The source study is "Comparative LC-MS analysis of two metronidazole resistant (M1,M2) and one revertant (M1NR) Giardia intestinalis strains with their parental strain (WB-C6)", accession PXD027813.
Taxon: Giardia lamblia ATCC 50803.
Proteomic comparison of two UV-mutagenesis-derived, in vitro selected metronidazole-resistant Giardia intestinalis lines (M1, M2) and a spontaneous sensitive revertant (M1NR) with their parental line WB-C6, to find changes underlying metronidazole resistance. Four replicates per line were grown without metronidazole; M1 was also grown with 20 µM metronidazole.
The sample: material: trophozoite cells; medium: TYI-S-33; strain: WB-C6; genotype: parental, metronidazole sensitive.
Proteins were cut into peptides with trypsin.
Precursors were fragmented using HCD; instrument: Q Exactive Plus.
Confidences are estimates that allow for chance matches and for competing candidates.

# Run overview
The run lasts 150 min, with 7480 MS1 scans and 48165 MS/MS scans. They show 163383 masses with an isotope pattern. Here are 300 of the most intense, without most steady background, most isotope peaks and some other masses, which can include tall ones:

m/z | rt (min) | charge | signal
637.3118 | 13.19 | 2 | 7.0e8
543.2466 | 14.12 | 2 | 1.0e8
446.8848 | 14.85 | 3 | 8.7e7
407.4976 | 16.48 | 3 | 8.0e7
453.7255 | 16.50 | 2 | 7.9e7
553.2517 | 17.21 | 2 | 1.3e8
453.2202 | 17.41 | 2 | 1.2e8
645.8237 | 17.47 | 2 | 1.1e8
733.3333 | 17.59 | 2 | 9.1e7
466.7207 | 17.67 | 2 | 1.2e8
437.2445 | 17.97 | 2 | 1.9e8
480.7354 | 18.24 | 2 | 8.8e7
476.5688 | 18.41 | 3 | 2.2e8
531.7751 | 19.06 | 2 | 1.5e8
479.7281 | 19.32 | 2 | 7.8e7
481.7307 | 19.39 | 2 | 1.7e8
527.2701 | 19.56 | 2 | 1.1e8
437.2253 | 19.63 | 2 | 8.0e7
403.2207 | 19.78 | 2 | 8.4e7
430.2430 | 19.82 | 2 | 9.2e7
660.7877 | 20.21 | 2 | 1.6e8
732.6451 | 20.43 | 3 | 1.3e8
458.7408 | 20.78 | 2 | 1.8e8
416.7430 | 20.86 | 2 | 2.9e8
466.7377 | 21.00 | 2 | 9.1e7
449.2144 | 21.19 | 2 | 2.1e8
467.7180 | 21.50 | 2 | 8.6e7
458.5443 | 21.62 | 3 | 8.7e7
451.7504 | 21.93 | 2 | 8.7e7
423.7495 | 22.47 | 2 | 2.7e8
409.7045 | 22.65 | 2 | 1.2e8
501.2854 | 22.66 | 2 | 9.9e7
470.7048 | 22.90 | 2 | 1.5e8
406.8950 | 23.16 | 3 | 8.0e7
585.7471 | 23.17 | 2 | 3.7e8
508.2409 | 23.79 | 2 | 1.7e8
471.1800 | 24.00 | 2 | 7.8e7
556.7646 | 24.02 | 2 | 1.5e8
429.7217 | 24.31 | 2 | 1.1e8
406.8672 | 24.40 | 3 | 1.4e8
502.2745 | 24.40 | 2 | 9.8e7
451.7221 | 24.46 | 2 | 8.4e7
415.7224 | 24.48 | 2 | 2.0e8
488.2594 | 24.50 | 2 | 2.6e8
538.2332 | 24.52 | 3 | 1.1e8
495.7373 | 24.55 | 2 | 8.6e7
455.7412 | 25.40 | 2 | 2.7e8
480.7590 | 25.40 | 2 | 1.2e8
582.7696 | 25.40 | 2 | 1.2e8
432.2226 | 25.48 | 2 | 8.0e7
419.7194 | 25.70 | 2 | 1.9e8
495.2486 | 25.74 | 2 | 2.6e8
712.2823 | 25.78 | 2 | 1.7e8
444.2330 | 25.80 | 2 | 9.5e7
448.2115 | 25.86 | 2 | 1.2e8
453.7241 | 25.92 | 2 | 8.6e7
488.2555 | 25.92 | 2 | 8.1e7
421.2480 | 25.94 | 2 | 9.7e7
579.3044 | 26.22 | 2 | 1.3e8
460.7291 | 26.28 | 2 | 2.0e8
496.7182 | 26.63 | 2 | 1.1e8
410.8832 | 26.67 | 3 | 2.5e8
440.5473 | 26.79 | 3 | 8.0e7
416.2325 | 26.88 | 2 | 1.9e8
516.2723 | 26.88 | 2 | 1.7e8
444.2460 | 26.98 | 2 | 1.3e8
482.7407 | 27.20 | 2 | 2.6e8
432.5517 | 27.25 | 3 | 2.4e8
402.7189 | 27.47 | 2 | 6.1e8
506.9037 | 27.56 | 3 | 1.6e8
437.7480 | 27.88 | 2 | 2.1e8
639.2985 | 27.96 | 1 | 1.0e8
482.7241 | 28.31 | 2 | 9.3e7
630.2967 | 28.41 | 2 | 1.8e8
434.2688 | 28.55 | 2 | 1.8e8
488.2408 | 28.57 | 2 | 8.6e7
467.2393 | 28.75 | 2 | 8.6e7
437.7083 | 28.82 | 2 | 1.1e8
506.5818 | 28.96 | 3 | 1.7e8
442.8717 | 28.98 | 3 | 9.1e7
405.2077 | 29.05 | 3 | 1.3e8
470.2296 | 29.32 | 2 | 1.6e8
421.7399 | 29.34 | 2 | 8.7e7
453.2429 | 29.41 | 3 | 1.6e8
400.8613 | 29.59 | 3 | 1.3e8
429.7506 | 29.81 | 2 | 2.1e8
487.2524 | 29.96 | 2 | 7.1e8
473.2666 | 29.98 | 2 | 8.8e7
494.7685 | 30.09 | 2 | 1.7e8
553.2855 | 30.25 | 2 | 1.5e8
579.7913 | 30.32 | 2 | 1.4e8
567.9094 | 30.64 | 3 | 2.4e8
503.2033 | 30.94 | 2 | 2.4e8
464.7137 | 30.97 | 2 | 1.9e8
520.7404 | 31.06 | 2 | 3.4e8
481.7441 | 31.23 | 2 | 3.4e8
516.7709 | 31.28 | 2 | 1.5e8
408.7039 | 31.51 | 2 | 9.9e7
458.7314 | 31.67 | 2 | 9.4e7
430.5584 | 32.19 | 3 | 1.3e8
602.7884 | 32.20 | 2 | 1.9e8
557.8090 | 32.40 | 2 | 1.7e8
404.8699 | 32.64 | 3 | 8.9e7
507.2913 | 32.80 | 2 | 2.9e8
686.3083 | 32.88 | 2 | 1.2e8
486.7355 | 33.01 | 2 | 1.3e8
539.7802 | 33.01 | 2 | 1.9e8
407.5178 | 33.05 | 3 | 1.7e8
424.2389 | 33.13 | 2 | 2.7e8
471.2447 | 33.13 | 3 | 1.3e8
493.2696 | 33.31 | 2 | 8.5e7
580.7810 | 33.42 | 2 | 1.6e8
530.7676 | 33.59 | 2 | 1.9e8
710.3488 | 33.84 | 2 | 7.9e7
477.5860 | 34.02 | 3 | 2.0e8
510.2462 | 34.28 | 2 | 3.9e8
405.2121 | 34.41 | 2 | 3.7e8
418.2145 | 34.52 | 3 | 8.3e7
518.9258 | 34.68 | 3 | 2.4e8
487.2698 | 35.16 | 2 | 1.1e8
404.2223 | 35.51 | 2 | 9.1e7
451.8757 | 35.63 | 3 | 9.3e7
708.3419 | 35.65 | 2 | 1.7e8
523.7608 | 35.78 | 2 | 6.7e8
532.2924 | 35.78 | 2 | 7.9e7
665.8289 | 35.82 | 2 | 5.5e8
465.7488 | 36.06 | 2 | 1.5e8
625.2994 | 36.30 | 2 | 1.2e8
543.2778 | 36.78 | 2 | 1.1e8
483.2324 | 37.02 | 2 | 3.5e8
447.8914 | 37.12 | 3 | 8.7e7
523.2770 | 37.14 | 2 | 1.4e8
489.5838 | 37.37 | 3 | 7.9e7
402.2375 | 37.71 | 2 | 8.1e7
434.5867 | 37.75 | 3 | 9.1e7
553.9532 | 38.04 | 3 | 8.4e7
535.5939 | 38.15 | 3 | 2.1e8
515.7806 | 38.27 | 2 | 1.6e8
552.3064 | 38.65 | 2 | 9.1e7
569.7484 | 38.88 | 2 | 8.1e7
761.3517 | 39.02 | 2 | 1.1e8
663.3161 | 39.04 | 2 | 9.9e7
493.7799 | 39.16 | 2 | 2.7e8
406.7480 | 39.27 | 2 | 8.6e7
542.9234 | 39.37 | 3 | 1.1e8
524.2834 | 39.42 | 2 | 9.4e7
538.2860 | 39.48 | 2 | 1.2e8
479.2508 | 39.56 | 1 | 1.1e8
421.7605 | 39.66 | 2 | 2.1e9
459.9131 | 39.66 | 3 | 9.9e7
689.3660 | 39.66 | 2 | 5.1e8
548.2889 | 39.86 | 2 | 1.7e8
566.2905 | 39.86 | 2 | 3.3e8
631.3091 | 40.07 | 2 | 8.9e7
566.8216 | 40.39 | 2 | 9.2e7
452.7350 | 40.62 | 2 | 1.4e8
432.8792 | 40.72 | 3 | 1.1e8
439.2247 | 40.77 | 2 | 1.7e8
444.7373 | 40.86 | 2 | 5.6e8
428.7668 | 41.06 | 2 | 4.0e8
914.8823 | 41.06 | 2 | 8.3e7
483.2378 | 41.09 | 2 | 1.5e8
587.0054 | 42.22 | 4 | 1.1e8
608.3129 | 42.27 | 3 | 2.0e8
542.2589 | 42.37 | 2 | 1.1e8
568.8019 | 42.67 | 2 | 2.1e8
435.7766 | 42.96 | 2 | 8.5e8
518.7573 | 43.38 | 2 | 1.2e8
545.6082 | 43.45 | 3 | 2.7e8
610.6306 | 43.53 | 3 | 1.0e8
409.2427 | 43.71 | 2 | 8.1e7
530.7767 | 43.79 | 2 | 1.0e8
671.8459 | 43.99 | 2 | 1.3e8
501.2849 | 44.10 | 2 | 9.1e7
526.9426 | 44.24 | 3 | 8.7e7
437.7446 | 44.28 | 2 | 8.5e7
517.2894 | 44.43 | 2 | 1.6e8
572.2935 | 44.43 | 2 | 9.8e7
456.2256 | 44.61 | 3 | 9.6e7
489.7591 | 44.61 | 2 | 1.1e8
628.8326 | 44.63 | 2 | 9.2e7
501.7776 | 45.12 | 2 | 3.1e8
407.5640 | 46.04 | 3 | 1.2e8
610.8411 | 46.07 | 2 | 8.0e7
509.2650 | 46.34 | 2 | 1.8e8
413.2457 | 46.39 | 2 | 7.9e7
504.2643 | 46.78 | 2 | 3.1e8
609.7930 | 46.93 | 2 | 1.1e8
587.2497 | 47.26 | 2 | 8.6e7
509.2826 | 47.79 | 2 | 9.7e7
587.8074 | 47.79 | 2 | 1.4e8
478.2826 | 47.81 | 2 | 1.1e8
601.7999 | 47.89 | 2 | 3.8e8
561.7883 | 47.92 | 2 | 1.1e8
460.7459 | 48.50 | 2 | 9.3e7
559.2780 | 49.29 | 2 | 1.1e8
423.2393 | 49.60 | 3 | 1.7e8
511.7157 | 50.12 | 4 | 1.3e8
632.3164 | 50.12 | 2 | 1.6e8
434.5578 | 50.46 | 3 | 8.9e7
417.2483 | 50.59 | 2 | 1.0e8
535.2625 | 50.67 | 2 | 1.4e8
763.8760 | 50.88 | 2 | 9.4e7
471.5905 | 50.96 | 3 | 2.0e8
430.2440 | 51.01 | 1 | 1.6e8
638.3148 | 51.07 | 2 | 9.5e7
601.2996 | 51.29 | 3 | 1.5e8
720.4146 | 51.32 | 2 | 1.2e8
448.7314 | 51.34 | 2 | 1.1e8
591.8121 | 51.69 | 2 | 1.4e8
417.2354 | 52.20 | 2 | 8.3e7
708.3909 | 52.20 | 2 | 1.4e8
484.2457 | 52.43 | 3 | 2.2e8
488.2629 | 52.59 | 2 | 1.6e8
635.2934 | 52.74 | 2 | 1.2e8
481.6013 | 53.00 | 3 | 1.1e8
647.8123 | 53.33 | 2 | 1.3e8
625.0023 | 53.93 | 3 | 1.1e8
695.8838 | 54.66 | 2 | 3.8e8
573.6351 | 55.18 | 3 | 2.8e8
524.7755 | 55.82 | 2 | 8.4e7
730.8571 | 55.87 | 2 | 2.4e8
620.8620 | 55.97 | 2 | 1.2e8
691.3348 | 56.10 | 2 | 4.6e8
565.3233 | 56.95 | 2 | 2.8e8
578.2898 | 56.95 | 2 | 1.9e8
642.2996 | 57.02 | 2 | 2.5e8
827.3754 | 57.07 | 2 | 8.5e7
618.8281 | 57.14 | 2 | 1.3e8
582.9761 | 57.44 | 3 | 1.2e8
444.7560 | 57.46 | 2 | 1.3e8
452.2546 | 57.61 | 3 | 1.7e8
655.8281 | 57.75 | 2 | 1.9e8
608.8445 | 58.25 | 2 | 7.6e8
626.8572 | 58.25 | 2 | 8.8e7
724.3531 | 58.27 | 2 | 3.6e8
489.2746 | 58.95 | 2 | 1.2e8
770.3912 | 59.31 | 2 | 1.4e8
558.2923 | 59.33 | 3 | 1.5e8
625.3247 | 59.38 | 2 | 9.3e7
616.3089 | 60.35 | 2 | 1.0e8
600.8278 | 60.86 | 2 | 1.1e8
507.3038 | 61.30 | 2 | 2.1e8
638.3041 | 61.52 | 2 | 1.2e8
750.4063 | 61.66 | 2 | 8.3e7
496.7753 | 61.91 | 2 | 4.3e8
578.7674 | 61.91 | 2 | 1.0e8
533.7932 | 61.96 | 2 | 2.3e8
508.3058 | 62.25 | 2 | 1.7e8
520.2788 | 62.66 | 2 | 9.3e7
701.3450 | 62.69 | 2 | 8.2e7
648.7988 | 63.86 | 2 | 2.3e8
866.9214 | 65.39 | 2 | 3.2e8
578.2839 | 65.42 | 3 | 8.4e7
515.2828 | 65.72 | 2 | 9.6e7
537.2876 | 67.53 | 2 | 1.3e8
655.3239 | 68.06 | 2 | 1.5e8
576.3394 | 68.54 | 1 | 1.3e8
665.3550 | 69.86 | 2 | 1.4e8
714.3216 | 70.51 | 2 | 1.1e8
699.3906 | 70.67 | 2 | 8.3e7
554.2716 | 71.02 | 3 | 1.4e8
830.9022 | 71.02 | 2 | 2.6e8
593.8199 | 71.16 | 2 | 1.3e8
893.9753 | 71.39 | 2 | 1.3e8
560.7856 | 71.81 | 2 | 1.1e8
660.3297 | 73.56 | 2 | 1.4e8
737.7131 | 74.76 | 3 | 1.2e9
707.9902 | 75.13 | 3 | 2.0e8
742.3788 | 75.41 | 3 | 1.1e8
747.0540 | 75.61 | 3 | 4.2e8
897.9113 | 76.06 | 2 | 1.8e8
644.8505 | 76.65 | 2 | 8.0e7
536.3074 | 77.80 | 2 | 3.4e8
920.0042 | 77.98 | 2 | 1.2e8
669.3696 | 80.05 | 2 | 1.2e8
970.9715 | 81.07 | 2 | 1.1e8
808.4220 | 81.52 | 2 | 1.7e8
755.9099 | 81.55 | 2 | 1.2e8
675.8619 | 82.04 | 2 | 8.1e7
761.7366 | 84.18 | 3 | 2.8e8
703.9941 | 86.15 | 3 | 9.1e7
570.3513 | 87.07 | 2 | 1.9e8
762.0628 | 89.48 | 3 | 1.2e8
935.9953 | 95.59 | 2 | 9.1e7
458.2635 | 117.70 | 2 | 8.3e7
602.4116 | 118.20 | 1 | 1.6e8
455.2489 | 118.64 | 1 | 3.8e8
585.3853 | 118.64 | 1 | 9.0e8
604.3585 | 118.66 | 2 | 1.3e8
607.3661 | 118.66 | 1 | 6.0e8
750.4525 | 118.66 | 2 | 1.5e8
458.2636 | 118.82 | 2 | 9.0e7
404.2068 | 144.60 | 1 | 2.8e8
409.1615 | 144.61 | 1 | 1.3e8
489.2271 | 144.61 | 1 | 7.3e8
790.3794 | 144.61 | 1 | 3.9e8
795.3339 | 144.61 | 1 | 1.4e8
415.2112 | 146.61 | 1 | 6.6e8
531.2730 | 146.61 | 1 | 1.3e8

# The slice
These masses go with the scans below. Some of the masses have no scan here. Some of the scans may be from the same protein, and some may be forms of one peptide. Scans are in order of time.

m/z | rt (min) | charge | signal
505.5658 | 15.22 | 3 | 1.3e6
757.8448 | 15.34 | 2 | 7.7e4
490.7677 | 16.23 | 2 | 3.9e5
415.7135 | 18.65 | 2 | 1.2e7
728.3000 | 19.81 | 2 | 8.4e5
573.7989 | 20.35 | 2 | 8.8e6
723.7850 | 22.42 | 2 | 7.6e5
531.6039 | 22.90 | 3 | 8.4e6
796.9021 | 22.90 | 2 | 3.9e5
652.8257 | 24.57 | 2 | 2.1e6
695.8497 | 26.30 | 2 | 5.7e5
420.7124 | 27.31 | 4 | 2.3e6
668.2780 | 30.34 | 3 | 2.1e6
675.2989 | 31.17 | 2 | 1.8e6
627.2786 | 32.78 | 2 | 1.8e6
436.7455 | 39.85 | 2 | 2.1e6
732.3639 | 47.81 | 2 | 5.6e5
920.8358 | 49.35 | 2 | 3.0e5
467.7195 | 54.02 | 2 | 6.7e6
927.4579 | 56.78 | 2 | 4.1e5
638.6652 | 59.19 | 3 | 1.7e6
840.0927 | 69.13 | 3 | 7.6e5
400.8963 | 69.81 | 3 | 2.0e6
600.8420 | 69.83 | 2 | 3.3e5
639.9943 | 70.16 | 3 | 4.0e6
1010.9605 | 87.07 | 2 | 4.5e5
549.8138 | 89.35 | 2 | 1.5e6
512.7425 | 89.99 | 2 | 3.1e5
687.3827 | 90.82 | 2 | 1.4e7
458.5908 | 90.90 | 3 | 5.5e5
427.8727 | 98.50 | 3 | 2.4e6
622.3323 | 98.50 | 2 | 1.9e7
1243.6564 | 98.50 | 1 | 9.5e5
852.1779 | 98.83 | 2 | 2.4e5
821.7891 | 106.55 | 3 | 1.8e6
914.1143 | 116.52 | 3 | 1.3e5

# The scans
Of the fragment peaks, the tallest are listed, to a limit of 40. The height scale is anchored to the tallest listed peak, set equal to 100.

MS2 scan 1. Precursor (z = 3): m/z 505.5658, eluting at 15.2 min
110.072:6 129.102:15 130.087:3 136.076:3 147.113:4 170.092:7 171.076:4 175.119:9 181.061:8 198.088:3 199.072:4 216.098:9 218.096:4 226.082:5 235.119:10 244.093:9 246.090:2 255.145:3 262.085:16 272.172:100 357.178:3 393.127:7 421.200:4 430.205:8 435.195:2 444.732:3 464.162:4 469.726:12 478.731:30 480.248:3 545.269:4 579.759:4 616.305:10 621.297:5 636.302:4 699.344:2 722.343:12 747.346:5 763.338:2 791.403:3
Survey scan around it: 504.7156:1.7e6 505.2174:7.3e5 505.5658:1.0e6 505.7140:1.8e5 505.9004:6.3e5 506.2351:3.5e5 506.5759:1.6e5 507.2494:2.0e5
Labelled peaks:
y1 +R	175.12
y6	621.30
y7 +T	722.34
y8++ +H	430.21
y9++ +P	478.73
y11++ +SD	579.76
y12++ +L	636.30
b2 +NE	244.09
b3 +L	357.18
y8-H2O++	421.20
y9-H2O++	469.73
b2-H2O	226.08
a2	216.10
imm H	110.07
Call: NELSDPHTSQGSSR (99%)
Source protein: Uncharacterized protein (GL50803_0017283, A8B5I8)
Likely interfering peptide: NMM[Oxidation]AASDPR/2 at m/z 504.72, with b2 246.09, y2 272.17, b3 393.13, b4 464.16, y5 545.27, y6 616.31, y7 763.34

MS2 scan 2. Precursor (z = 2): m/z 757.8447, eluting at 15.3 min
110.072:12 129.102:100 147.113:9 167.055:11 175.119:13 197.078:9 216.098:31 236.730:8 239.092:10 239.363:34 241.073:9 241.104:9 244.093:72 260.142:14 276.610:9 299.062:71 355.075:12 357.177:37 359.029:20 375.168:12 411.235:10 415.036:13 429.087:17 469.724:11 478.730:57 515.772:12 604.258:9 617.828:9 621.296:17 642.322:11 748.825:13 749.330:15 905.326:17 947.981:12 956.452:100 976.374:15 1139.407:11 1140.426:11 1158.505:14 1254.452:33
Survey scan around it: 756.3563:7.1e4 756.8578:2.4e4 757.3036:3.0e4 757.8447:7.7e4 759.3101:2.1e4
The same neutral mass as scan 1, in a different charge state and at about the same time. The peaks in common include that scan's b2, b3, y1, y6 and y9++.
Labelled peaks:
y1 +R	175.12
y6	621.30
y9 +PHT	956.45
y9++	478.73
y11 +SD	1158.51
b2 +NE	244.09
b3 +L	357.18
y9-H2O++	469.72
a2	216.10
parent-NH3++	749.33
imm H	110.07
Call: NELSDPHTSQGSSR (90%)
Source protein: Uncharacterized protein (GL50803_0017283, A8B5I8)

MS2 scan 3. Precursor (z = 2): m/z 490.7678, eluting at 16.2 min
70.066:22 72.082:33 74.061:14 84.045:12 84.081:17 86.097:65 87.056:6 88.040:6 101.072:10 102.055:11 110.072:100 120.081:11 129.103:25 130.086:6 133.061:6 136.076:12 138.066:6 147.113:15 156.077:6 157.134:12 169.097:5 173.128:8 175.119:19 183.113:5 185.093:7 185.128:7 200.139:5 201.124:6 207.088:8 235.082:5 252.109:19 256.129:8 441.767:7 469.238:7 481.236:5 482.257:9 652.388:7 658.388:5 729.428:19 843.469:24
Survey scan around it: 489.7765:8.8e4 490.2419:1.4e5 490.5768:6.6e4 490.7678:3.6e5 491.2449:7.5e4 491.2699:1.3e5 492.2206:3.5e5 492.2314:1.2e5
Labelled peaks:
y1 +R	175.12
y5	658.39
y6 +A	729.43
y7 +N	843.47
b2 +HN	252.11
b2-NH3	235.08
parent-NH3++	482.26
imm E-H2O	84.05
imm L/I	86.10
imm N	87.06
imm Q	101.07
imm E	102.06
imm H	110.07
Call: HNAEILQR (90%)
Source protein: Uncharacterized protein (GL50803_0024122, A8BDD5)

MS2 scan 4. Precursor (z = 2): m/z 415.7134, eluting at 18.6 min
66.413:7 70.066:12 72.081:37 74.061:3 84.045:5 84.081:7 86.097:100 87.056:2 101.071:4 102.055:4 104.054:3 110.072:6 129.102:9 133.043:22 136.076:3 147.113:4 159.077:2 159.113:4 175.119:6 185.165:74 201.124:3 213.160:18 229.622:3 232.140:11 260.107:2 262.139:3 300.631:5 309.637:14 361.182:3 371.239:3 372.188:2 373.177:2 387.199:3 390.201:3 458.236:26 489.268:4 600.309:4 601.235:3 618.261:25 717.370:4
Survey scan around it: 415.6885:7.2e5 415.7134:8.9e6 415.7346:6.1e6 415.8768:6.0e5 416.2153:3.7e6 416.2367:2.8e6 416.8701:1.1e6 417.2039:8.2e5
Labelled peaks:
y1 +R	175.12
y3 +DP	387.20
y4 +A	458.24
y4++	229.62
b2 +QM	260.11
a1	101.07
imm P	70.07
imm Q-NH3	84.05
imm L/I	86.10
imm M	104.05
Call: QMLADPR (30%)
Source protein: non-specific serine/threonine protein kinase (GL50803_0035180, A8BIV9), if the peptide is right

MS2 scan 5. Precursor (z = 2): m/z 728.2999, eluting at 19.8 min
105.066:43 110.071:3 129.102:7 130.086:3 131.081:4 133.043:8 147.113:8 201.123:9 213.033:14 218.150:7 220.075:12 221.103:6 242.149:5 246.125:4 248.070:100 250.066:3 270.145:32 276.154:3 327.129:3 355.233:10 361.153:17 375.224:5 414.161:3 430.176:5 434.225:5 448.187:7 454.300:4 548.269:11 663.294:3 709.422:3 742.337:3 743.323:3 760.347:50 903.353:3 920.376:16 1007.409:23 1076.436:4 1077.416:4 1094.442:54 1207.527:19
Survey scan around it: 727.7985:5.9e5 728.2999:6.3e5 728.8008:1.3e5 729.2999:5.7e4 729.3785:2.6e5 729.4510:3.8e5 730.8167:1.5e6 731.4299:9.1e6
Labelled peaks:
y1 +K	147.11
y2 +A	218.15
y4 +SE	434.23
y5 +N	548.27
y6 +D	663.29
y7 +P	760.35
y8 +C[Carbamidomethyl]	920.38
y9 +S	1007.41
y10 +S	1094.44
y11 +I	1207.53
b2 +SC[Carbamidomethyl]	248.07
b3 +I	361.15
b4 +S	448.19
y1-H2O	129.10
y1-NH3	130.09
y2-NH3	201.12
y7-H2O	742.34
y7-NH3	743.32
y8-NH3	903.35
y10-H2O	1076.44
y10-NH3	1077.42
b4-H2O	430.18
a2	220.08
internal-PDN	327.13
internal-PDNS	414.16
imm C(cam)	133.04
Call: SC[Carbamidomethyl]ISSC[Carbamidomethyl]PDNSEAK isolated at M+1 (99%)
Source protein: VSP (GL50803_0050229, A0A644F702)

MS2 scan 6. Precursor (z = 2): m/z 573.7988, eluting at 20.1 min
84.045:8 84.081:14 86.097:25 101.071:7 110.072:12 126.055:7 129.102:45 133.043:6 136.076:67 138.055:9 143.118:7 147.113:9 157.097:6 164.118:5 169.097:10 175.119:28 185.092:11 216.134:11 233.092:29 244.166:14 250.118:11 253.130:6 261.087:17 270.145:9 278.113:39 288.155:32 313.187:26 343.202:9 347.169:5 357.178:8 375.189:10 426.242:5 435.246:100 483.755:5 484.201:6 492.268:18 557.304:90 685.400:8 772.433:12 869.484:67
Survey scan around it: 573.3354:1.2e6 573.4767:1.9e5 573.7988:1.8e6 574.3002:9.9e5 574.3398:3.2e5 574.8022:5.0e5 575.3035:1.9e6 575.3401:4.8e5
Labelled peaks:
y1 +R	175.12
y3 +GD	347.17
y5 +PI	557.30
y6 +K	685.40
y6++	343.20
y7 +S	772.43
y8 +P	869.48
y8++	435.25
y9++ +N	492.27
b2 +YN	278.11
y8-H2O++	426.24
y9-NH3++	483.76
b2-NH3	261.09
a2	250.12
internal-PS-CO	157.10
internal-PS	185.09
internal-SK	216.13
internal-PSK	313.19
imm K-NH3	84.08
imm L/I	86.10
imm Y	136.08
Call: YNPSKPIGDR (99%)
Source protein: pyruvate dehydrogenase (NADP(+)) (GL50803_00114609, E2RTZ1)

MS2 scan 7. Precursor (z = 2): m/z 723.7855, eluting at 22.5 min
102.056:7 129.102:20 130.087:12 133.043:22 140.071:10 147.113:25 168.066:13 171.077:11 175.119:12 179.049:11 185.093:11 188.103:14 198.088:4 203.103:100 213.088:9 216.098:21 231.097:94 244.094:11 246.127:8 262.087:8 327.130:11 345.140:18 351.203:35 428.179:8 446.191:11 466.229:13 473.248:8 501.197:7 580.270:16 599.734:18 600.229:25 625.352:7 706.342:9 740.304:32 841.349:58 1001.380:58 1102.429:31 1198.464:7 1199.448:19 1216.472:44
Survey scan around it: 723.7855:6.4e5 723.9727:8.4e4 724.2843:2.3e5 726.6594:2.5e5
Labelled peaks:
y1 +K	147.11
y3 +GF	351.20
y4 +D	466.23
y5 +N	580.27
y6 +C[Carbamidomethyl]	740.30
y7 +T	841.35
y8 +C[Carbamidomethyl]	1001.38
y8++	501.20
y9 +T	1102.43
y10 +N	1216.47
b2 +TE	231.10
b3 +N	345.14
b4 +T	446.19
y1-H2O	129.10
y1-NH3	130.09
y10-H2O	1198.46
y10-NH3	1199.45
y10-H2O++	599.73
y10-NH3++	600.23
b2-H2O	213.09
b3-H2O	327.13
b4-H2O	428.18
a2	203.10
internal-NT-CO	188.10
internal-NT-H2O	198.09
internal-NT	216.10
internal-EN	244.09
internal-TC[Carbamidomethyl]	262.09
imm E	102.06
imm C(cam)	133.04
Call: TENTC[Carbamidomethyl]TC[Carbamidomethyl]NDGFK (99%)
Source protein: VSP (GL50803_0050229, A0A644F702)

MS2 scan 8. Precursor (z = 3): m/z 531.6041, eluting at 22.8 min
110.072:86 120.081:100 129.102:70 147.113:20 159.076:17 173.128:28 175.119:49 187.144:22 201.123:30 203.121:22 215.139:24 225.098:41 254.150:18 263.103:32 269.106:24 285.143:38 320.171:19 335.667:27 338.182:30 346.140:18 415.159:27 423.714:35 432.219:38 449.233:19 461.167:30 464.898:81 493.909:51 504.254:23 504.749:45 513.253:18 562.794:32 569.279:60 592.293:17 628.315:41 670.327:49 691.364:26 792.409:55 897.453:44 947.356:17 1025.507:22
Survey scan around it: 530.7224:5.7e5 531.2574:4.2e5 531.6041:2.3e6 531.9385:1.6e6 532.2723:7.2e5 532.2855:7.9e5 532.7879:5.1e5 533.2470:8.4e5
Labelled peaks:
y1 +R	175.12
y3 +QE	432.22
y4 +H	569.28
y4++	285.14
y5 +T	670.33
y5++	335.67
y8 +GGL	897.45
y8++	449.23
y9 +Q	1025.51
y10++ +V	562.79
y11++ +M	628.32
y12+++ +H	464.90
y13+++ +S	493.91
b2 +IS	201.12
b3 +H	338.18
y9-NH3++	504.75
b3-H2O	320.17
b10-NH3++	504.25
a2	173.13
internal-LT-CO	187.14
internal-LT	215.14
internal-SH	225.10
internal-HM	269.11
imm H	110.07
Call: ISHMVQGGLTHQER (99%)
Source protein: pyruvate dehydrogenase (NADP(+)) (GL50803_00114609, E2RTZ1)

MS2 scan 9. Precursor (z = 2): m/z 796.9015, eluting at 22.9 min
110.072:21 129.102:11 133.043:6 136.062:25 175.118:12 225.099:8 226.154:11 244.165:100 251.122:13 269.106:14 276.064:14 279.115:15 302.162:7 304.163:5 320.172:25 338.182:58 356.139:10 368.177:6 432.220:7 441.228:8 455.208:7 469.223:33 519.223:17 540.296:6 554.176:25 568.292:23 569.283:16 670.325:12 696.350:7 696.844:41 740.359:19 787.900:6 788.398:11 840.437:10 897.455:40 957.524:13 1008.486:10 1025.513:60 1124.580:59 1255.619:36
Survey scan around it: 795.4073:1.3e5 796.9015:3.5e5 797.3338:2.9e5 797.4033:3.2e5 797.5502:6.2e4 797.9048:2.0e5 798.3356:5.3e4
The same neutral mass as scan 8, in a different charge state and at about the same time. Shared peaks include that scan's b3, y1, y3, y4, y5, y8 and y9.
Labelled peaks:
y1 +R	175.12
y2 +E	304.16
y3 +Q	432.22
y4 +H	569.28
y5 +T	670.33
y7 +GL	840.44
y8 +G	897.46
y9 +Q	1025.51
y10 +V	1124.58
y11 +M	1255.62
y12++ +H	696.84
y13++ +S	740.36
b3 +ISH	338.18
b4 +M	469.22
b5 +V	568.29
b6 +Q	696.35
y9-NH3	1008.49
b3-H2O	320.17
a4	441.23
a5	540.30
parent-H2O++	787.90
internal-SH	225.10
internal-HM	269.11
internal-SHM	356.14
internal-HMV	368.18
internal-SHMV	455.21
imm H	110.07
parent-H2O++ 13C	788.40
Call: ISHMVQGGLTHQER (99%)
Source protein: pyruvate dehydrogenase (NADP(+)) (GL50803_00114609, E2RTZ1)

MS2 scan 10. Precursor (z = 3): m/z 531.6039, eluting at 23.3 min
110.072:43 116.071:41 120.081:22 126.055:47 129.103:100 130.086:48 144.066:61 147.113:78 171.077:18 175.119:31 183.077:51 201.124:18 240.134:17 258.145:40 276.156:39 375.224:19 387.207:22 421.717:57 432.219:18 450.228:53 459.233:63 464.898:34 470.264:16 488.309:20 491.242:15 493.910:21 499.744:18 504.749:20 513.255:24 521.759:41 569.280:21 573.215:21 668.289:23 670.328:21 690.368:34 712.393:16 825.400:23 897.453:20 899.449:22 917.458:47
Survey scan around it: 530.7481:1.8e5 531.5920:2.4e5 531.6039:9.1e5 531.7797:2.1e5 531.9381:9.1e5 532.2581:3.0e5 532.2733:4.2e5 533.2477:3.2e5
The same precursor as scan 8. The peaks in common include that scan's b2, y1, y3, y4, y5, y8, y12+++ and y13+++.
Labelled peaks:
y1 +R	175.12
y3 +QE	432.22
y4 +H	569.28
y5 +T	670.33
y8 +GGL	897.45
y9++ +Q	513.26
y12+++ +HMV	464.90
y13+++ +S	493.91
b2 +IS	201.12
y9-NH3++	504.75
imm H	110.07
Call: ISHMVQGGLTHQER (99%)
Source protein: pyruvate dehydrogenase (NADP(+)) (GL50803_00114609, E2RTZ1)

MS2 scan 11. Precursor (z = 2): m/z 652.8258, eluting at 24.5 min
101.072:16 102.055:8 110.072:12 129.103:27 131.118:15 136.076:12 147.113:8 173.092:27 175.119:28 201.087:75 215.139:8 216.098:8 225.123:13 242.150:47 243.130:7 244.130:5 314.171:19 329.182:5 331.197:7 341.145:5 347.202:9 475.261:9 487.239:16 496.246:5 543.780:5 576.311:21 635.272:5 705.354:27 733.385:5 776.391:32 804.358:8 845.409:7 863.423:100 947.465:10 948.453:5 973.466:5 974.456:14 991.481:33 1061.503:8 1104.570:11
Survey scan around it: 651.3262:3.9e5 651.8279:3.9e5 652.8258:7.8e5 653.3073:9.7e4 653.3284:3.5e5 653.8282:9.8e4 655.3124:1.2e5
Labelled peaks:
y1 +R	175.12
y3 +TA	347.20
y4 +Q	475.26
y5 +T	576.31
y6 +E	705.35
y7 +A	776.39
y8 +S	863.42
y9 +Q	991.48
y9++	496.25
y10 +L	1104.57
b2 +AE	201.09
b3 +L	314.17
y8-H2O	845.41
y9-H2O	973.47
y9-NH3	974.46
y9-H2O++	487.24
y10-H2O++	543.78
a2	173.09
internal-QS	216.10
internal-LQ	242.15
internal-LQS	329.18
imm Q	101.07
imm E	102.06
Call: AELQSAETQTAR (99%)
Source protein: Uncharacterized protein (GL50803_0017283, A8B5I8)

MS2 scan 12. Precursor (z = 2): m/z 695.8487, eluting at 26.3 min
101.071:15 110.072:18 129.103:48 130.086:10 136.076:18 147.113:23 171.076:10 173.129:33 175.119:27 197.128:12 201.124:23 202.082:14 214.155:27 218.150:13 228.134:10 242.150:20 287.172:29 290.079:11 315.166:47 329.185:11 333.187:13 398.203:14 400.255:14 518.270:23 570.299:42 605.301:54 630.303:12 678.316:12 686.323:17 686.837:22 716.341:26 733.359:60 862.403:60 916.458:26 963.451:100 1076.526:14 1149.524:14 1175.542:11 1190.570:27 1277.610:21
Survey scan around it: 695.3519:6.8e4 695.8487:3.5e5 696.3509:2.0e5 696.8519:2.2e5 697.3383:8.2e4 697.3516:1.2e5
Labelled peaks:
y1 +R	175.12
y3 +SA	333.19
y5 +GQ	518.27
y6 +S	605.30
y7 +Q	733.36
y8 +E	862.40
y9 +T	963.45
y10 +L	1076.53
y12 +GG	1190.57
y13 +S	1277.61
b2 +IS	201.12
b4 +GG	315.17
y13-H2O++	630.30
a2	173.13
a4	287.17
internal-SGG	202.08
internal-GGL	228.13
imm Q	101.07
Call: ISGGLTEQSGQSAR (99%)
Source protein: Uncharacterized protein (GL50803_0016793, A8BUD0)

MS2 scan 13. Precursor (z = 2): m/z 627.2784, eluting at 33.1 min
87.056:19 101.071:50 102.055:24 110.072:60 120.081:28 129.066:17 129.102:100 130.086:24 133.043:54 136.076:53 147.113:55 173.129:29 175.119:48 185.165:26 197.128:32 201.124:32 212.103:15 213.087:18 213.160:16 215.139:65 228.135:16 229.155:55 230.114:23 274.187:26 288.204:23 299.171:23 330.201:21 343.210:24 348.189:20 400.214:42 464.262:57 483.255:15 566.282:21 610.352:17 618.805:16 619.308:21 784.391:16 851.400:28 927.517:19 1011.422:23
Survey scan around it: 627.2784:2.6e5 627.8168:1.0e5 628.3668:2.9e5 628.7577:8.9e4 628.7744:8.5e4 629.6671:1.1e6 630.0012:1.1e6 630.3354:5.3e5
Labelled peaks:
y1 +K	147.11
y3 +SN	348.19
y7	851.40
y8 +C[Carbamidomethyl]	1011.42
y1-H2O	129.10
y1-NH3	130.09
a1	102.06
a2	215.14
imm N	87.06
imm C(cam)	133.04
Call: EIC[Carbamidomethyl]TEC[Carbamidomethyl]LSNK (90%)
Source protein: VSP (GL50803_0050229, A0A644F702)

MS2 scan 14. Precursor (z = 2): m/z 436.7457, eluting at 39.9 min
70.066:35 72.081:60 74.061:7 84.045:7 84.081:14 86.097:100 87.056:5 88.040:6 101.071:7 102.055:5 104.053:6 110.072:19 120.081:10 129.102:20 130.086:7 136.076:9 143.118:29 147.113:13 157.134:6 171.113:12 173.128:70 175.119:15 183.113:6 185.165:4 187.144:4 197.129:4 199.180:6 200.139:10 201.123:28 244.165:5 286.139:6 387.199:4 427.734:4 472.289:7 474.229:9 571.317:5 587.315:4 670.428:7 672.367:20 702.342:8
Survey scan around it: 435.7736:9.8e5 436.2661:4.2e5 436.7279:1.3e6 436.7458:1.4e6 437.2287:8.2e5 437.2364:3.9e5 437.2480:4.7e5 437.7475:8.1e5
Labelled peaks:
y1 +R	175.12
y5	571.32
y6 +T	672.37
b2 +SI	201.12
b2-H2O	183.11
a2	173.13
parent-H2O++	427.73
imm P	70.07
imm T	74.06
imm E-H2O	84.05
imm L/I	86.10
imm E	102.06
Call: SITGELPR (90%)
Source protein: CTP synthase (GL50803_004507, A8B3M2)
Likely interfering peptide: GLDLSPDR/2 at m/z 436.73, with b2 171.11, b3 286.14, y3 387.20, y4 474.23, y5 587.32, y6 702.34

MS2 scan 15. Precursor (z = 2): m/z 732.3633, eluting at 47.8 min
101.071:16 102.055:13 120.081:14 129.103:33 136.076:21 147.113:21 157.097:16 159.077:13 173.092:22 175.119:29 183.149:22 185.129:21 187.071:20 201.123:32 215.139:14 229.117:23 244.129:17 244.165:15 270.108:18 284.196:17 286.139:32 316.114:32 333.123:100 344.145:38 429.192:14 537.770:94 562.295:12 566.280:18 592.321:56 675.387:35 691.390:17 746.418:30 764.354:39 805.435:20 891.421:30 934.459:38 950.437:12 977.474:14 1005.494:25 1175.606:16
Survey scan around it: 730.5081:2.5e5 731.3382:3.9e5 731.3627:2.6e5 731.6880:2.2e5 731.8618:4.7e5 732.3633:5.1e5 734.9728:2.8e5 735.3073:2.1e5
Labelled peaks:
y1 +R	175.12
y5	562.30
y7 +SD	764.35
y9 +GI	934.46
y10 +A	1005.49
b2 +VE	229.12
b3 +D	344.15
a2	201.12
imm Q	101.07
imm E	102.06
Call: VEDLAGISDSQTAR isolated at M+2 (99%)
Source protein: Uncharacterized protein (GL50803_0024122, A8BDD5)

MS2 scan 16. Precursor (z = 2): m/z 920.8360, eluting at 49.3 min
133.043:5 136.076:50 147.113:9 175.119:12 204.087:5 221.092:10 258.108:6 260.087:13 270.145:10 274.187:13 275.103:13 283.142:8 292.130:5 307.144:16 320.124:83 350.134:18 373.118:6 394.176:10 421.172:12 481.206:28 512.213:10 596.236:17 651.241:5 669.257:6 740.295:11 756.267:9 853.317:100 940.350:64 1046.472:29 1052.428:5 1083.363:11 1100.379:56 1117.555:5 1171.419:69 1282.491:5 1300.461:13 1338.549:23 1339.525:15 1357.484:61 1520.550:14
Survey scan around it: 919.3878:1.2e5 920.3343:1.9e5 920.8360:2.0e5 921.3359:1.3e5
Labelled peaks:
y1 +K	147.11
y2 +C[Carbamidomethyl]	307.14
y3 +S	394.18
y4 +S	481.21
y5 +D	596.24
y6 +C[Carbamidomethyl]	756.27
y7 +P	853.32
y8 +S	940.35
y9 +C[Carbamidomethyl]	1100.38
y10 +A	1171.42
y11 +E	1300.46
y12 +G	1357.48
y13 +Y	1520.55
b3 +DGF	320.12
b6 +YGE	669.26
b7 +A	740.30
y9-NH3	1083.36
b6-H2O	651.24
a3	292.13
internal-YG	221.09
internal-GEA	258.11
internal-YGE	350.13
internal-PC[Carbamidomethyl]D	373.12
internal-YGEA	421.17
imm C(cam)	133.04
imm Y	136.08
Call: DGFYGEAC[Carbamidomethyl]SPC[Carbamidomethyl]DSSC[Carbamidomethyl]K isolated at M+1 (99%)
Source protein: VSP (GL50803_0050229, A0A644F702)

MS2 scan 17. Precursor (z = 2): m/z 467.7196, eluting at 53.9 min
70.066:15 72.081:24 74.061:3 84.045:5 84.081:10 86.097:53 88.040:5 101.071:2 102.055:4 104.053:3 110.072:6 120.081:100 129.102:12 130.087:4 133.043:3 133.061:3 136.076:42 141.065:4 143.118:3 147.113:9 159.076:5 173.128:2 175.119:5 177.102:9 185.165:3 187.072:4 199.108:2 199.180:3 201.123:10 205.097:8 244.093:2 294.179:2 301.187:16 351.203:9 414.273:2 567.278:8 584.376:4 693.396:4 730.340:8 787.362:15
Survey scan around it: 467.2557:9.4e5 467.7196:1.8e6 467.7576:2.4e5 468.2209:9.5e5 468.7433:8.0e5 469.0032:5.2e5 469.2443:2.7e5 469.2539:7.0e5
Labelled peaks:
y1 +K	147.11
y2 +F	294.18
y3 +G	351.20
y5 +TD	567.28
y6 +Y	730.34
y7 +G	787.36
b2 +FG	205.10
y1-H2O	129.10
y1-NH3	130.09
a2	177.10
imm T	74.06
imm K-NH3	84.08
imm D	88.04
imm F	120.08
imm Y	136.08
Call: FGYTDGFK (99%)
Source protein: Small COPII coat GTPase SAR1 (SAR1, Q8MQT8)

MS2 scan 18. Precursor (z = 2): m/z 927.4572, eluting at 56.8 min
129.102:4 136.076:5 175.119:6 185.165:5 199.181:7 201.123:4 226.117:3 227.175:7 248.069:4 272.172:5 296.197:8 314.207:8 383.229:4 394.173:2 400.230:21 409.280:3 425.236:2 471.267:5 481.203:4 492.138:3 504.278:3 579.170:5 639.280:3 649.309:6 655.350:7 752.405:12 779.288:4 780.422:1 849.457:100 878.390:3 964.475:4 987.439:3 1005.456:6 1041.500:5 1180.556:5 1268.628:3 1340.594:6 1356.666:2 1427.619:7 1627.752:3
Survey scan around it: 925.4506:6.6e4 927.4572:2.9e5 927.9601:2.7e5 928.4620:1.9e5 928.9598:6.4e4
Labelled peaks:
y1 +R	175.12
y3 +PQ	400.23
y4 +A	471.27
y6 +PS	655.35
y7 +P	752.41
y8 +P	849.46
y8++	425.24
y9 +D	964.48
y11 +SE	1180.56
y12 +C[Carbamidomethyl]	1340.59
y13 +S	1427.62
b2 +LL	227.18
b3 +S	314.21
b9	1005.46
b3-H2O	296.20
b4-H2O	409.28
b9-H2O	987.44
a2	199.18
internal-LS	201.12
internal-PQ	226.12
internal-SC[Carbamidomethyl]	248.07
internal-C[Carbamidomethyl]SED	492.14
Call: LLSLSC[Carbamidomethyl]SEDPPPSAPQR (99%)
Source protein: CTP synthase (GL50803_004507, A8B3M2)

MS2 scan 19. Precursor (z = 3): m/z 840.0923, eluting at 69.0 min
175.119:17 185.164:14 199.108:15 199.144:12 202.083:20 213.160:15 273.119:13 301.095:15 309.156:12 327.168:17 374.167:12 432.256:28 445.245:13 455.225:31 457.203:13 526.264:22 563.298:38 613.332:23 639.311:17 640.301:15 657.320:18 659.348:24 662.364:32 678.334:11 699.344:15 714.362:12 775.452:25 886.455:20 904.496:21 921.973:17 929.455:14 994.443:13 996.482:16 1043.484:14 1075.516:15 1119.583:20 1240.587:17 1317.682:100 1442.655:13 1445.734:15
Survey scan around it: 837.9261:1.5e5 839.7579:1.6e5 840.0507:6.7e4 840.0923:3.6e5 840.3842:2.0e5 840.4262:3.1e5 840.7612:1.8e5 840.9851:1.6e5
Labelled peaks:
y1 +R	175.12
y4 +GSI	432.26
y5 +M	563.30
y6 +V	662.36
y7 +L	775.45
y8 +E	904.50
y10 +SQ	1119.58
y12 +PT	1317.68
y12++	659.35
y13 +Q	1445.73
y16++ +PTQ	886.46
y17++ +A	921.97
b2 +NS	202.08
b3 +A	273.12
b4 +T	374.17
y13-H2O++	714.36
b5-H2O	457.20
b7-H2O	657.32
internal-LV-CO	185.16
internal-PT	199.11
internal-LV	213.16
internal-PTQ-H2O	309.16
internal-PTQ	327.17
internal-PTQQ	455.23
Call: NSATTTVAPTQQPTSQELVMGSIR isolated at M+1 (99%)
Source protein: Small COPII coat GTPase SAR1 (SAR1, Q8MQT8)

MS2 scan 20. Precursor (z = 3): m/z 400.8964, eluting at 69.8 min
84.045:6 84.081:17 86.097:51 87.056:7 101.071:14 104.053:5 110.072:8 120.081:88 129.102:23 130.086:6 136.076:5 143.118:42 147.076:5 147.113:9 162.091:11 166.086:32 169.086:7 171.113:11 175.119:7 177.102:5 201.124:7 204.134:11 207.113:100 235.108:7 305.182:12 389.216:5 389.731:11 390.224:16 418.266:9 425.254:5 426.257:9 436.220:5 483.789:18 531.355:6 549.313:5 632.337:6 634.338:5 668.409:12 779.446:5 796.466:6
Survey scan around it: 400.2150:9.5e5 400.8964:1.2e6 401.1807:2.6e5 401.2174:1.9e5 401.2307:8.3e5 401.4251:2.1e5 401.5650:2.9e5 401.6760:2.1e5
Labelled peaks:
y1 +K	147.11
y2 +G	204.13
y3 +T	305.18
y4 +L	418.27
y5 +L	531.36
y6 +H	668.41
y7 +Q	796.47
y9++ +GI	483.79
b2 +SF	235.11
y1-H2O	129.10
y1-NH3	130.09
y4-NH3++	201.12
y7-NH3	779.45
y7-H2O++	389.73
y7-NH3++	390.22
a2	207.11
internal-GI-CO	143.12
internal-GI	171.11
imm Q-NH3	84.05
imm K-NH3	84.08
imm L/I	86.10
imm Q	101.07
imm H	110.07
imm F	120.08
Call: SFGIQHLLTGK (99%)
Source protein: Small COPII coat GTPase SAR1 (SAR1, Q8MQT8)

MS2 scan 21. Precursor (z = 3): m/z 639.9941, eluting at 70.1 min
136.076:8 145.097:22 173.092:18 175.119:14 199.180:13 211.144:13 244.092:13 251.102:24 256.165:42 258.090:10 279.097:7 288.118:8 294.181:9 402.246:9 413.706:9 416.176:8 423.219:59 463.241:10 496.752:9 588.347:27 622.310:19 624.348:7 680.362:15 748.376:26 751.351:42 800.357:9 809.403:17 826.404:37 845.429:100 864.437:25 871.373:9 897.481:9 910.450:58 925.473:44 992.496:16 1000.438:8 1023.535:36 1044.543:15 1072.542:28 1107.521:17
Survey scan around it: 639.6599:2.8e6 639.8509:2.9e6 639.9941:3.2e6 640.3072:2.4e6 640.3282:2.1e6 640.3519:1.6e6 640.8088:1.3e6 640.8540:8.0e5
Labelled peaks:
y1 +R	175.12
y3 +IN	402.25
y5 +SV	588.35
y6 +C[Carbamidomethyl]	748.38
y7 +P	845.43
y7++	423.22
y8 +F	992.50
y8++	496.75
b7	826.40
b7++	413.71
b8 +V	925.47
b8++	463.24
b9 +F	1072.54
a8	897.48
a9	1044.54
internal-PL	211.14
internal-DQ	244.09
internal-PC[Carbamidomethyl]	258.09
Call: SDQRPLEVFPC[Carbamidomethyl]SVINR isolated at M+1 (90%)
Source protein: Small COPII coat GTPase SAR1 (SAR1, Q8MQT8)

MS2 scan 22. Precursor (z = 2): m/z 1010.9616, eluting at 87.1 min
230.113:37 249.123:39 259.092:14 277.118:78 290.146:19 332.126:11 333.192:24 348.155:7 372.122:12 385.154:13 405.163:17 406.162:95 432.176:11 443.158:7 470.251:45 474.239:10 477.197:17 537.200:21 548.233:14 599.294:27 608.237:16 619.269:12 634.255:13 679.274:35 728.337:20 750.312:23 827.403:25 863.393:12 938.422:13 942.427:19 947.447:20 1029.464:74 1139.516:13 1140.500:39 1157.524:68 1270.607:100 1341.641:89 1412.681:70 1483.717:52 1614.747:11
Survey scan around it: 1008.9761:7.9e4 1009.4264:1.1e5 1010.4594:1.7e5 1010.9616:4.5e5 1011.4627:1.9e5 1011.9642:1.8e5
Labelled peaks:
y2 +WK	333.19
y3 +H	470.25
y4 +E	599.29
y5 +E	728.34
y6 +V	827.40
y7 +D	942.43
y8 +S	1029.46
y9 +Q	1157.52
y10 +L	1270.61
y11 +A	1341.64
y12 +A	1412.68
y13 +A	1483.72
y14 +M	1614.75
b2 +FE	277.12
b3 +E	406.16
b4 +M	537.20
b5 +A	608.24
b6 +A	679.27
b7 +A	750.31
b8 +L	863.39
y9-H2O	1139.52
y9-NH3	1140.50
a2	249.12
internal-EE	259.09
internal-EMA	332.13
Call: FEEMAAALQSDVEEHWK isolated at M+1 (99%)
Source protein: pyruvate dehydrogenase (NADP(+)) (GL50803_00114609, E2RTZ1)

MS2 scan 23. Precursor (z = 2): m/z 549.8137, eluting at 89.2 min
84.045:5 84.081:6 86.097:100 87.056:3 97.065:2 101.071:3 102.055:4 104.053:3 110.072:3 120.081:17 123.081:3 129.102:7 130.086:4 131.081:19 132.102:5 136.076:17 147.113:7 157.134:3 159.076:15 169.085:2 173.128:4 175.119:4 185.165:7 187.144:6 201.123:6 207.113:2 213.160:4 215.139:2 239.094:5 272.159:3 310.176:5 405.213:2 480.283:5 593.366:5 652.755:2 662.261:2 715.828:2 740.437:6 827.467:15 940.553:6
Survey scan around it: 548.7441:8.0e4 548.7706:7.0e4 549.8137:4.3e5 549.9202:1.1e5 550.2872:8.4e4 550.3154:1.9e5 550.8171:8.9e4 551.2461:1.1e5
Labelled peaks:
y1 +K	147.11
y2 +Y	310.18
y4 +GL	480.28
y5 +L	593.37
y6 +F	740.44
y7 +S	827.47
y8 +L	940.55
b2 +SA	159.08
b3 +L	272.16
y1-H2O	129.10
y1-NH3	130.09
a2	131.08
internal-LS-CO	173.13
internal-LS	201.12
internal-SFLG	405.21
imm K-NH3	84.08
imm L/I	86.10
imm F	120.08
imm Y	136.08
Call: SALSFLGLYK (99%)
Source protein: Small COPII coat GTPase SAR1 (SAR1, Q8MQT8)

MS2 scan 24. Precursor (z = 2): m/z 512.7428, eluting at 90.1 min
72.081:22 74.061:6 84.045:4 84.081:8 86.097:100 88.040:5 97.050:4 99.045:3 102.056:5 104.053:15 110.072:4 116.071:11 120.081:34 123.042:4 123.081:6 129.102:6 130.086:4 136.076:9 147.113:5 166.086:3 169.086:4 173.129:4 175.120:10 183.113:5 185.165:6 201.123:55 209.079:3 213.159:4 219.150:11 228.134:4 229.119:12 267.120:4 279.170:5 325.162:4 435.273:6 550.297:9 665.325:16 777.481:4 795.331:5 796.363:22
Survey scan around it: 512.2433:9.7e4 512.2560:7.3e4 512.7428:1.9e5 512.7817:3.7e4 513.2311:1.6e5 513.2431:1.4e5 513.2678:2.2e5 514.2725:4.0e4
Labelled peaks:
y1 +R	175.12
y3 +FI	435.27
y4 +D	550.30
y5 +D	665.33
y6 +M	796.36
b2 +DL	229.12
a1	88.04
a2	201.12
imm L/I	86.10
imm M	104.05
imm F	120.08
Call: DLMDDFIR (99%)
Source protein: Kinase, NEK (GL50803_0041369, A0A644F276)

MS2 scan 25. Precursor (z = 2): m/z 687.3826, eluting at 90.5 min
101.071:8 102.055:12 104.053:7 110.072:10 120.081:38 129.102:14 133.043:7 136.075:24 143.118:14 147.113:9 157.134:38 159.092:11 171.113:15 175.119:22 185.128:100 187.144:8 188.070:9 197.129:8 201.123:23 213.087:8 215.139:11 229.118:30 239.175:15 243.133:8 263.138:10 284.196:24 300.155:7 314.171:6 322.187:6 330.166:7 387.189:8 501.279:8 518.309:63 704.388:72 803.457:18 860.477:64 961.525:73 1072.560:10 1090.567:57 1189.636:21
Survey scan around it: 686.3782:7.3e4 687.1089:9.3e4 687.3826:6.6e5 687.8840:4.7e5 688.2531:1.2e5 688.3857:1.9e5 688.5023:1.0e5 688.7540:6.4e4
Labelled peaks:
y1 +R	175.12
y2 +F	322.19
y4 +PV	518.31
y5 +W	704.39
y6 +V	803.46
y7 +G	860.48
y8 +T	961.53
y9 +E	1090.57
y10 +V	1189.64
b2 +LA	185.13
b3 +V	284.20
y4-NH3	501.28
y9-H2O	1072.56
a2	157.13
internal-AV-CO	143.12
internal-AV	171.11
internal-PV	197.13
internal-VE-CO	201.12
internal-VE	229.12
internal-AVE	300.16
internal-VET	330.17
internal-VETG	387.19
imm E	102.06
imm F	120.08
imm W	159.09
Call: LAVETGVWPVFR (99%)
Source protein: pyruvate dehydrogenase (NADP(+)) (GL50803_00114609, E2RTZ1)

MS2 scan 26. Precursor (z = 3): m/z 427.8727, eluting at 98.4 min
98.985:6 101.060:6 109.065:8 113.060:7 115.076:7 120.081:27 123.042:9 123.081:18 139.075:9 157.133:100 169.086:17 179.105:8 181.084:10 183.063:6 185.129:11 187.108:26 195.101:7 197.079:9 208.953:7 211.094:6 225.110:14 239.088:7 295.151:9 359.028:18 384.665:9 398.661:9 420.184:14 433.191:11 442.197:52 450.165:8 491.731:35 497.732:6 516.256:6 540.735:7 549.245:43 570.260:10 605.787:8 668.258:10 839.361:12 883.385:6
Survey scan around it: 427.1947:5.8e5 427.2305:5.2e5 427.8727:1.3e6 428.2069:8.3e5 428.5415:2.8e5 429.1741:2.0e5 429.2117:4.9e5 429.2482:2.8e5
Labelled peaks:
y8	883.39
b2 +AI	185.13
a2	157.13
imm F	120.08
Call: AIDVPTDPIVFG + a calcium ion in place of two protons (+37.947 Da) (site open) (30%)
Source protein: pyruvate dehydrogenase (NADP(+)) (GL50803_00114609, E2RTZ1), if the peptide is right

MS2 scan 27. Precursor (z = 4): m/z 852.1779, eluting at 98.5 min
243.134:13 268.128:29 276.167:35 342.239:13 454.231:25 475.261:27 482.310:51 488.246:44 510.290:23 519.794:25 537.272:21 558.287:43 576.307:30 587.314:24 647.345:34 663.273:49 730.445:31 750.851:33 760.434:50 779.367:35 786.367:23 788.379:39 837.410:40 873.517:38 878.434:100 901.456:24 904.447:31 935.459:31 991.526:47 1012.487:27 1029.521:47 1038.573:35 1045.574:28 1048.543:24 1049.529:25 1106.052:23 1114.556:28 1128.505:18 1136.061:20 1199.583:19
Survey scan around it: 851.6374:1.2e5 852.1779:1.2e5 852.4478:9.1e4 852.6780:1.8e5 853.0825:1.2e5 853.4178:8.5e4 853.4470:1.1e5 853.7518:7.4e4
Labelled peaks: no ion series assigned
Call: not identified

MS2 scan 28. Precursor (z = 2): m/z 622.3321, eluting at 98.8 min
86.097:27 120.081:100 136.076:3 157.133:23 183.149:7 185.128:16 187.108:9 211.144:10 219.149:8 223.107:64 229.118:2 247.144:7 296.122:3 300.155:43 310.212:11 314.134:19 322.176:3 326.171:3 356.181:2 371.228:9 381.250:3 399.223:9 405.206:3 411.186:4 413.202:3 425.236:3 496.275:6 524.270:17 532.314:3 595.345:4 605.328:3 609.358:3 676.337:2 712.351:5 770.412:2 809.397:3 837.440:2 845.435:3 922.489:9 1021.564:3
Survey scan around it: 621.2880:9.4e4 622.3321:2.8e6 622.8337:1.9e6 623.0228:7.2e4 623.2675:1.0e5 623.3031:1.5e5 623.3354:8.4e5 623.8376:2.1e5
Labelled peaks:
y2 +FG	223.11
y3 +V	322.18
y5 +PI	532.31
y8 +PTD	845.44
b2 +AI	185.13
b3 +D	300.16
b4 +V	399.22
b5 +P	496.28
b7 +TD	712.35
b8 +P	809.40
b9 +I	922.49
b10 +V	1021.56
a2	157.13
a4	371.23
internal-PI-CO	183.15
internal-PI	211.14
internal-VF-CO	219.15
internal-ID	229.12
internal-VF	247.14
internal-PTD-H2O	296.12
internal-PIV	310.21
internal-PTD	314.13
internal-DPI	326.17
internal-PTDP	411.19
internal-DVPT	413.20
internal-IDVP	425.24
internal-PTDPI	524.27
imm L/I	86.10
imm F	120.08
Call: AIDVPTDPIVFG (99%)
Source protein: pyruvate dehydrogenase (NADP(+)) (GL50803_00114609, E2RTZ1)

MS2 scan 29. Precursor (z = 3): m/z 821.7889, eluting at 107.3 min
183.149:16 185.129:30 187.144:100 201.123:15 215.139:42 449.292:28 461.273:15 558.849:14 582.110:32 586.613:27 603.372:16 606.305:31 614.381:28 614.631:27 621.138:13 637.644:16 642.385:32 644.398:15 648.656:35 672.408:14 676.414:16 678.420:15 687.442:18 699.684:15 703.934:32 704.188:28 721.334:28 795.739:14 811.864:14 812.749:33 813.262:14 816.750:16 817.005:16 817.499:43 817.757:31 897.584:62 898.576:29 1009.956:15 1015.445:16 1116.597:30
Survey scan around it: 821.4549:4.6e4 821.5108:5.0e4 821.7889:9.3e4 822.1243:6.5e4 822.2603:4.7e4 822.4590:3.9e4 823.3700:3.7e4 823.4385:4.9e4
Labelled peaks:
y4	461.27
y6 +LI	687.44
y8 +PI	897.58
y8++	449.29
b2 +TL	215.14
a2	187.14
Call: TLQELLDNHDLATTPILILSNK isolated at M+1 (60%)
Source protein: Small COPII coat GTPase SAR1 (SAR1, Q8MQT8), if the peptide is right

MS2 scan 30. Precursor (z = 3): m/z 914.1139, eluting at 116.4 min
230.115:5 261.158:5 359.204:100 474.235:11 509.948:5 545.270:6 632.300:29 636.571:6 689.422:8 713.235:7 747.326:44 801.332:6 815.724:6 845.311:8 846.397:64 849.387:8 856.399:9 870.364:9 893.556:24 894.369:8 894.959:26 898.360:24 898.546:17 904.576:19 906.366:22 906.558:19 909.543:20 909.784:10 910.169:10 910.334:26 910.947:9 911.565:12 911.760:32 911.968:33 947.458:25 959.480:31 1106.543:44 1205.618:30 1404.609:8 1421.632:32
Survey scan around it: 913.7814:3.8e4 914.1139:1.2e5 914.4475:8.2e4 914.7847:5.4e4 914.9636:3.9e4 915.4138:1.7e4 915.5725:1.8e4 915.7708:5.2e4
Labelled peaks:
y3 +PSR	359.20
y4 +D	474.24
y5 +A	545.27
y6 +S	632.30
y7 +D	747.33
y8 +V	846.40
y9 +L	959.48
y10 +F	1106.54
y11 +V	1205.62
b7	947.46
b12	1421.63
b12-NH3	1404.61
internal-FL	261.16
Call: QLWEQYVTNSDGIVFLVDSADPSR isolated at M+1 (90%)
Source protein: Small COPII coat GTPase SAR1 (SAR1, Q8MQT8)

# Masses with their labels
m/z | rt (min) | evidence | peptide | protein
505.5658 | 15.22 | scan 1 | NELSDPHTSQGSSR | Uncharacterized protein (A8B5I8)
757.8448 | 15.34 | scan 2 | NELSDPHTSQGSSR | Uncharacterized protein (A8B5I8)
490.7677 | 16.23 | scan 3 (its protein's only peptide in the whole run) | HNAEILQR | Uncharacterized protein (A8BDD5) (rests on one peptide)
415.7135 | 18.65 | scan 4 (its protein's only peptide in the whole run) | QMLADPR (only a guess) | non-specific serine/threonine protein kinase (A8BIV9), if the peptide is right (rests on one peptide)
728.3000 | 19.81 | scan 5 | SC[Carbamidomethyl]ISSC[Carbamidomethyl]PDNSEAK isolated at M+1 | VSP (A0A644F702)
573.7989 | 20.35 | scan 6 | YNPSKPIGDR | pyruvate dehydrogenase (NADP(+)) (E2RTZ1)
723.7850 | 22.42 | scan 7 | TENTC[Carbamidomethyl]TC[Carbamidomethyl]NDGFK | VSP (A0A644F702)
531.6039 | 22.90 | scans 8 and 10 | ISHMVQGGLTHQER | pyruvate dehydrogenase (NADP(+)) (E2RTZ1)
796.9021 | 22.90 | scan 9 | ISHMVQGGLTHQER | pyruvate dehydrogenase (NADP(+)) (E2RTZ1)
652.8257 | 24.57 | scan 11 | AELQSAETQTAR | Uncharacterized protein (A8B5I8)
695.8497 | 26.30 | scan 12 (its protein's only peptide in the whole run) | ISGGLTEQSGQSAR | Uncharacterized protein (A8BUD0) (rests on one peptide)
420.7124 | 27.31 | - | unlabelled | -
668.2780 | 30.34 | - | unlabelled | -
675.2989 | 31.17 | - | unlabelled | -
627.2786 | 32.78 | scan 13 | EIC[Carbamidomethyl]TEC[Carbamidomethyl]LSNK | VSP (A0A644F702)
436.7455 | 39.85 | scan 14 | SITGELPR | CTP synthase (A8B3M2)
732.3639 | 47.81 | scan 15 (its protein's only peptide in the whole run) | VEDLAGISDSQTAR isolated at M+2 | Uncharacterized protein (A8BDD5) (rests on one peptide)
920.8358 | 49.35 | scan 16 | DGFYGEAC[Carbamidomethyl]SPC[Carbamidomethyl]DSSC[Carbamidomethyl]K isolated at M+1 | VSP (A0A644F702)
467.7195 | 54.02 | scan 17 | FGYTDGFK | SAR1
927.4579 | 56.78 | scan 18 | LLSLSC[Carbamidomethyl]SEDPPPSAPQR | CTP synthase (A8B3M2)
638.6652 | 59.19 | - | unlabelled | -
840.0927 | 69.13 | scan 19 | NSATTTVAPTQQPTSQELVMGSIR isolated at M+1 | SAR1
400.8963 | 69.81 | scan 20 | SFGIQHLLTGK | SAR1
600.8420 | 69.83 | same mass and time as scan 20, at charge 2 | SFGIQHLLTGK | SAR1
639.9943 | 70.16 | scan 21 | SDQRPLEVFPC[Carbamidomethyl]SVINR isolated at M+1 | SAR1
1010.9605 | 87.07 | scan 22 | FEEMAAALQSDVEEHWK isolated at M+1 | pyruvate dehydrogenase (NADP(+)) (E2RTZ1)
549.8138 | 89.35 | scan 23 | SALSFLGLYK | SAR1
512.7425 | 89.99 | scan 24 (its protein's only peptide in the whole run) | DLMDDFIR | Kinase, NEK (A0A644F276) (rests on one peptide)
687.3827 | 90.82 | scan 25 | LAVETGVWPVFR | pyruvate dehydrogenase (NADP(+)) (E2RTZ1)
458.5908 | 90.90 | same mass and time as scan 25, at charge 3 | LAVETGVWPVFR | pyruvate dehydrogenase (NADP(+)) (E2RTZ1)
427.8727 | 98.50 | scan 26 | AIDVPTDPIVFG with a calcium ion in place of two protons (+37.947 Da) (unlocalised) (only a guess) | pyruvate dehydrogenase (NADP(+)) (E2RTZ1), if the peptide is right
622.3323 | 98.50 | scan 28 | AIDVPTDPIVFG | pyruvate dehydrogenase (NADP(+)) (E2RTZ1)
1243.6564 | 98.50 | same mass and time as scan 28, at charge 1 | AIDVPTDPIVFG | pyruvate dehydrogenase (NADP(+)) (E2RTZ1)
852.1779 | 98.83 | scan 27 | unlabelled | -
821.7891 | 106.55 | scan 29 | TLQELLDNHDLATTPILILSNK isolated at M+1 (uncertain) | SAR1, if the peptide is right
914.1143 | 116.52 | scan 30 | QLWEQYVTNSDGIVFLVDSADPSR isolated at M+1 | SAR1

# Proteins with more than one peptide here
- Scans 1, 2 and 11: 2 peptides of Uncharacterized protein (GL50803_0017283, A8B5I8). These scans cover residues 250-261 and 898-911 of its 1523 residues.
- Scans 3 and 15: 2 peptides of Uncharacterized protein (GL50803_0024122, A8BDD5). These scans cover residues 461-474 and 553-560 of its 623 residues.
- Scans 5, 7, 13 and 16: 4 peptides of VSP (GL50803_0050229, A0A644F702). These scans cover residues 326-350, 384-393 and 444-459 of its 740 residues.
- Scans 6, 8, 9, 10, 22, 25 and 28: 5 peptides of pyruvate dehydrogenase (NADP(+)) (GL50803_00114609, E2RTZ1). These scans cover residues 1148-1161, 1165-1186, 1219-1235 and 1242-1253 of its 1253 residues. Scan 26 may belong here too.
- Scans 14 and 18: 2 peptides of CTP synthase (GL50803_004507, A8B3M2). These scans cover residues 87-94 and 181-197 of its 895 residues.
- Scans 17, 19, 20, 21, 23 and 30: 6 peptides of Small COPII coat GTPase SAR1 (SAR1, Q8MQT8). These scans cover residues 9-18, 42-65, 79-102, 145-155 and 162-185 of its 191 residues. Scan 29 may belong here too.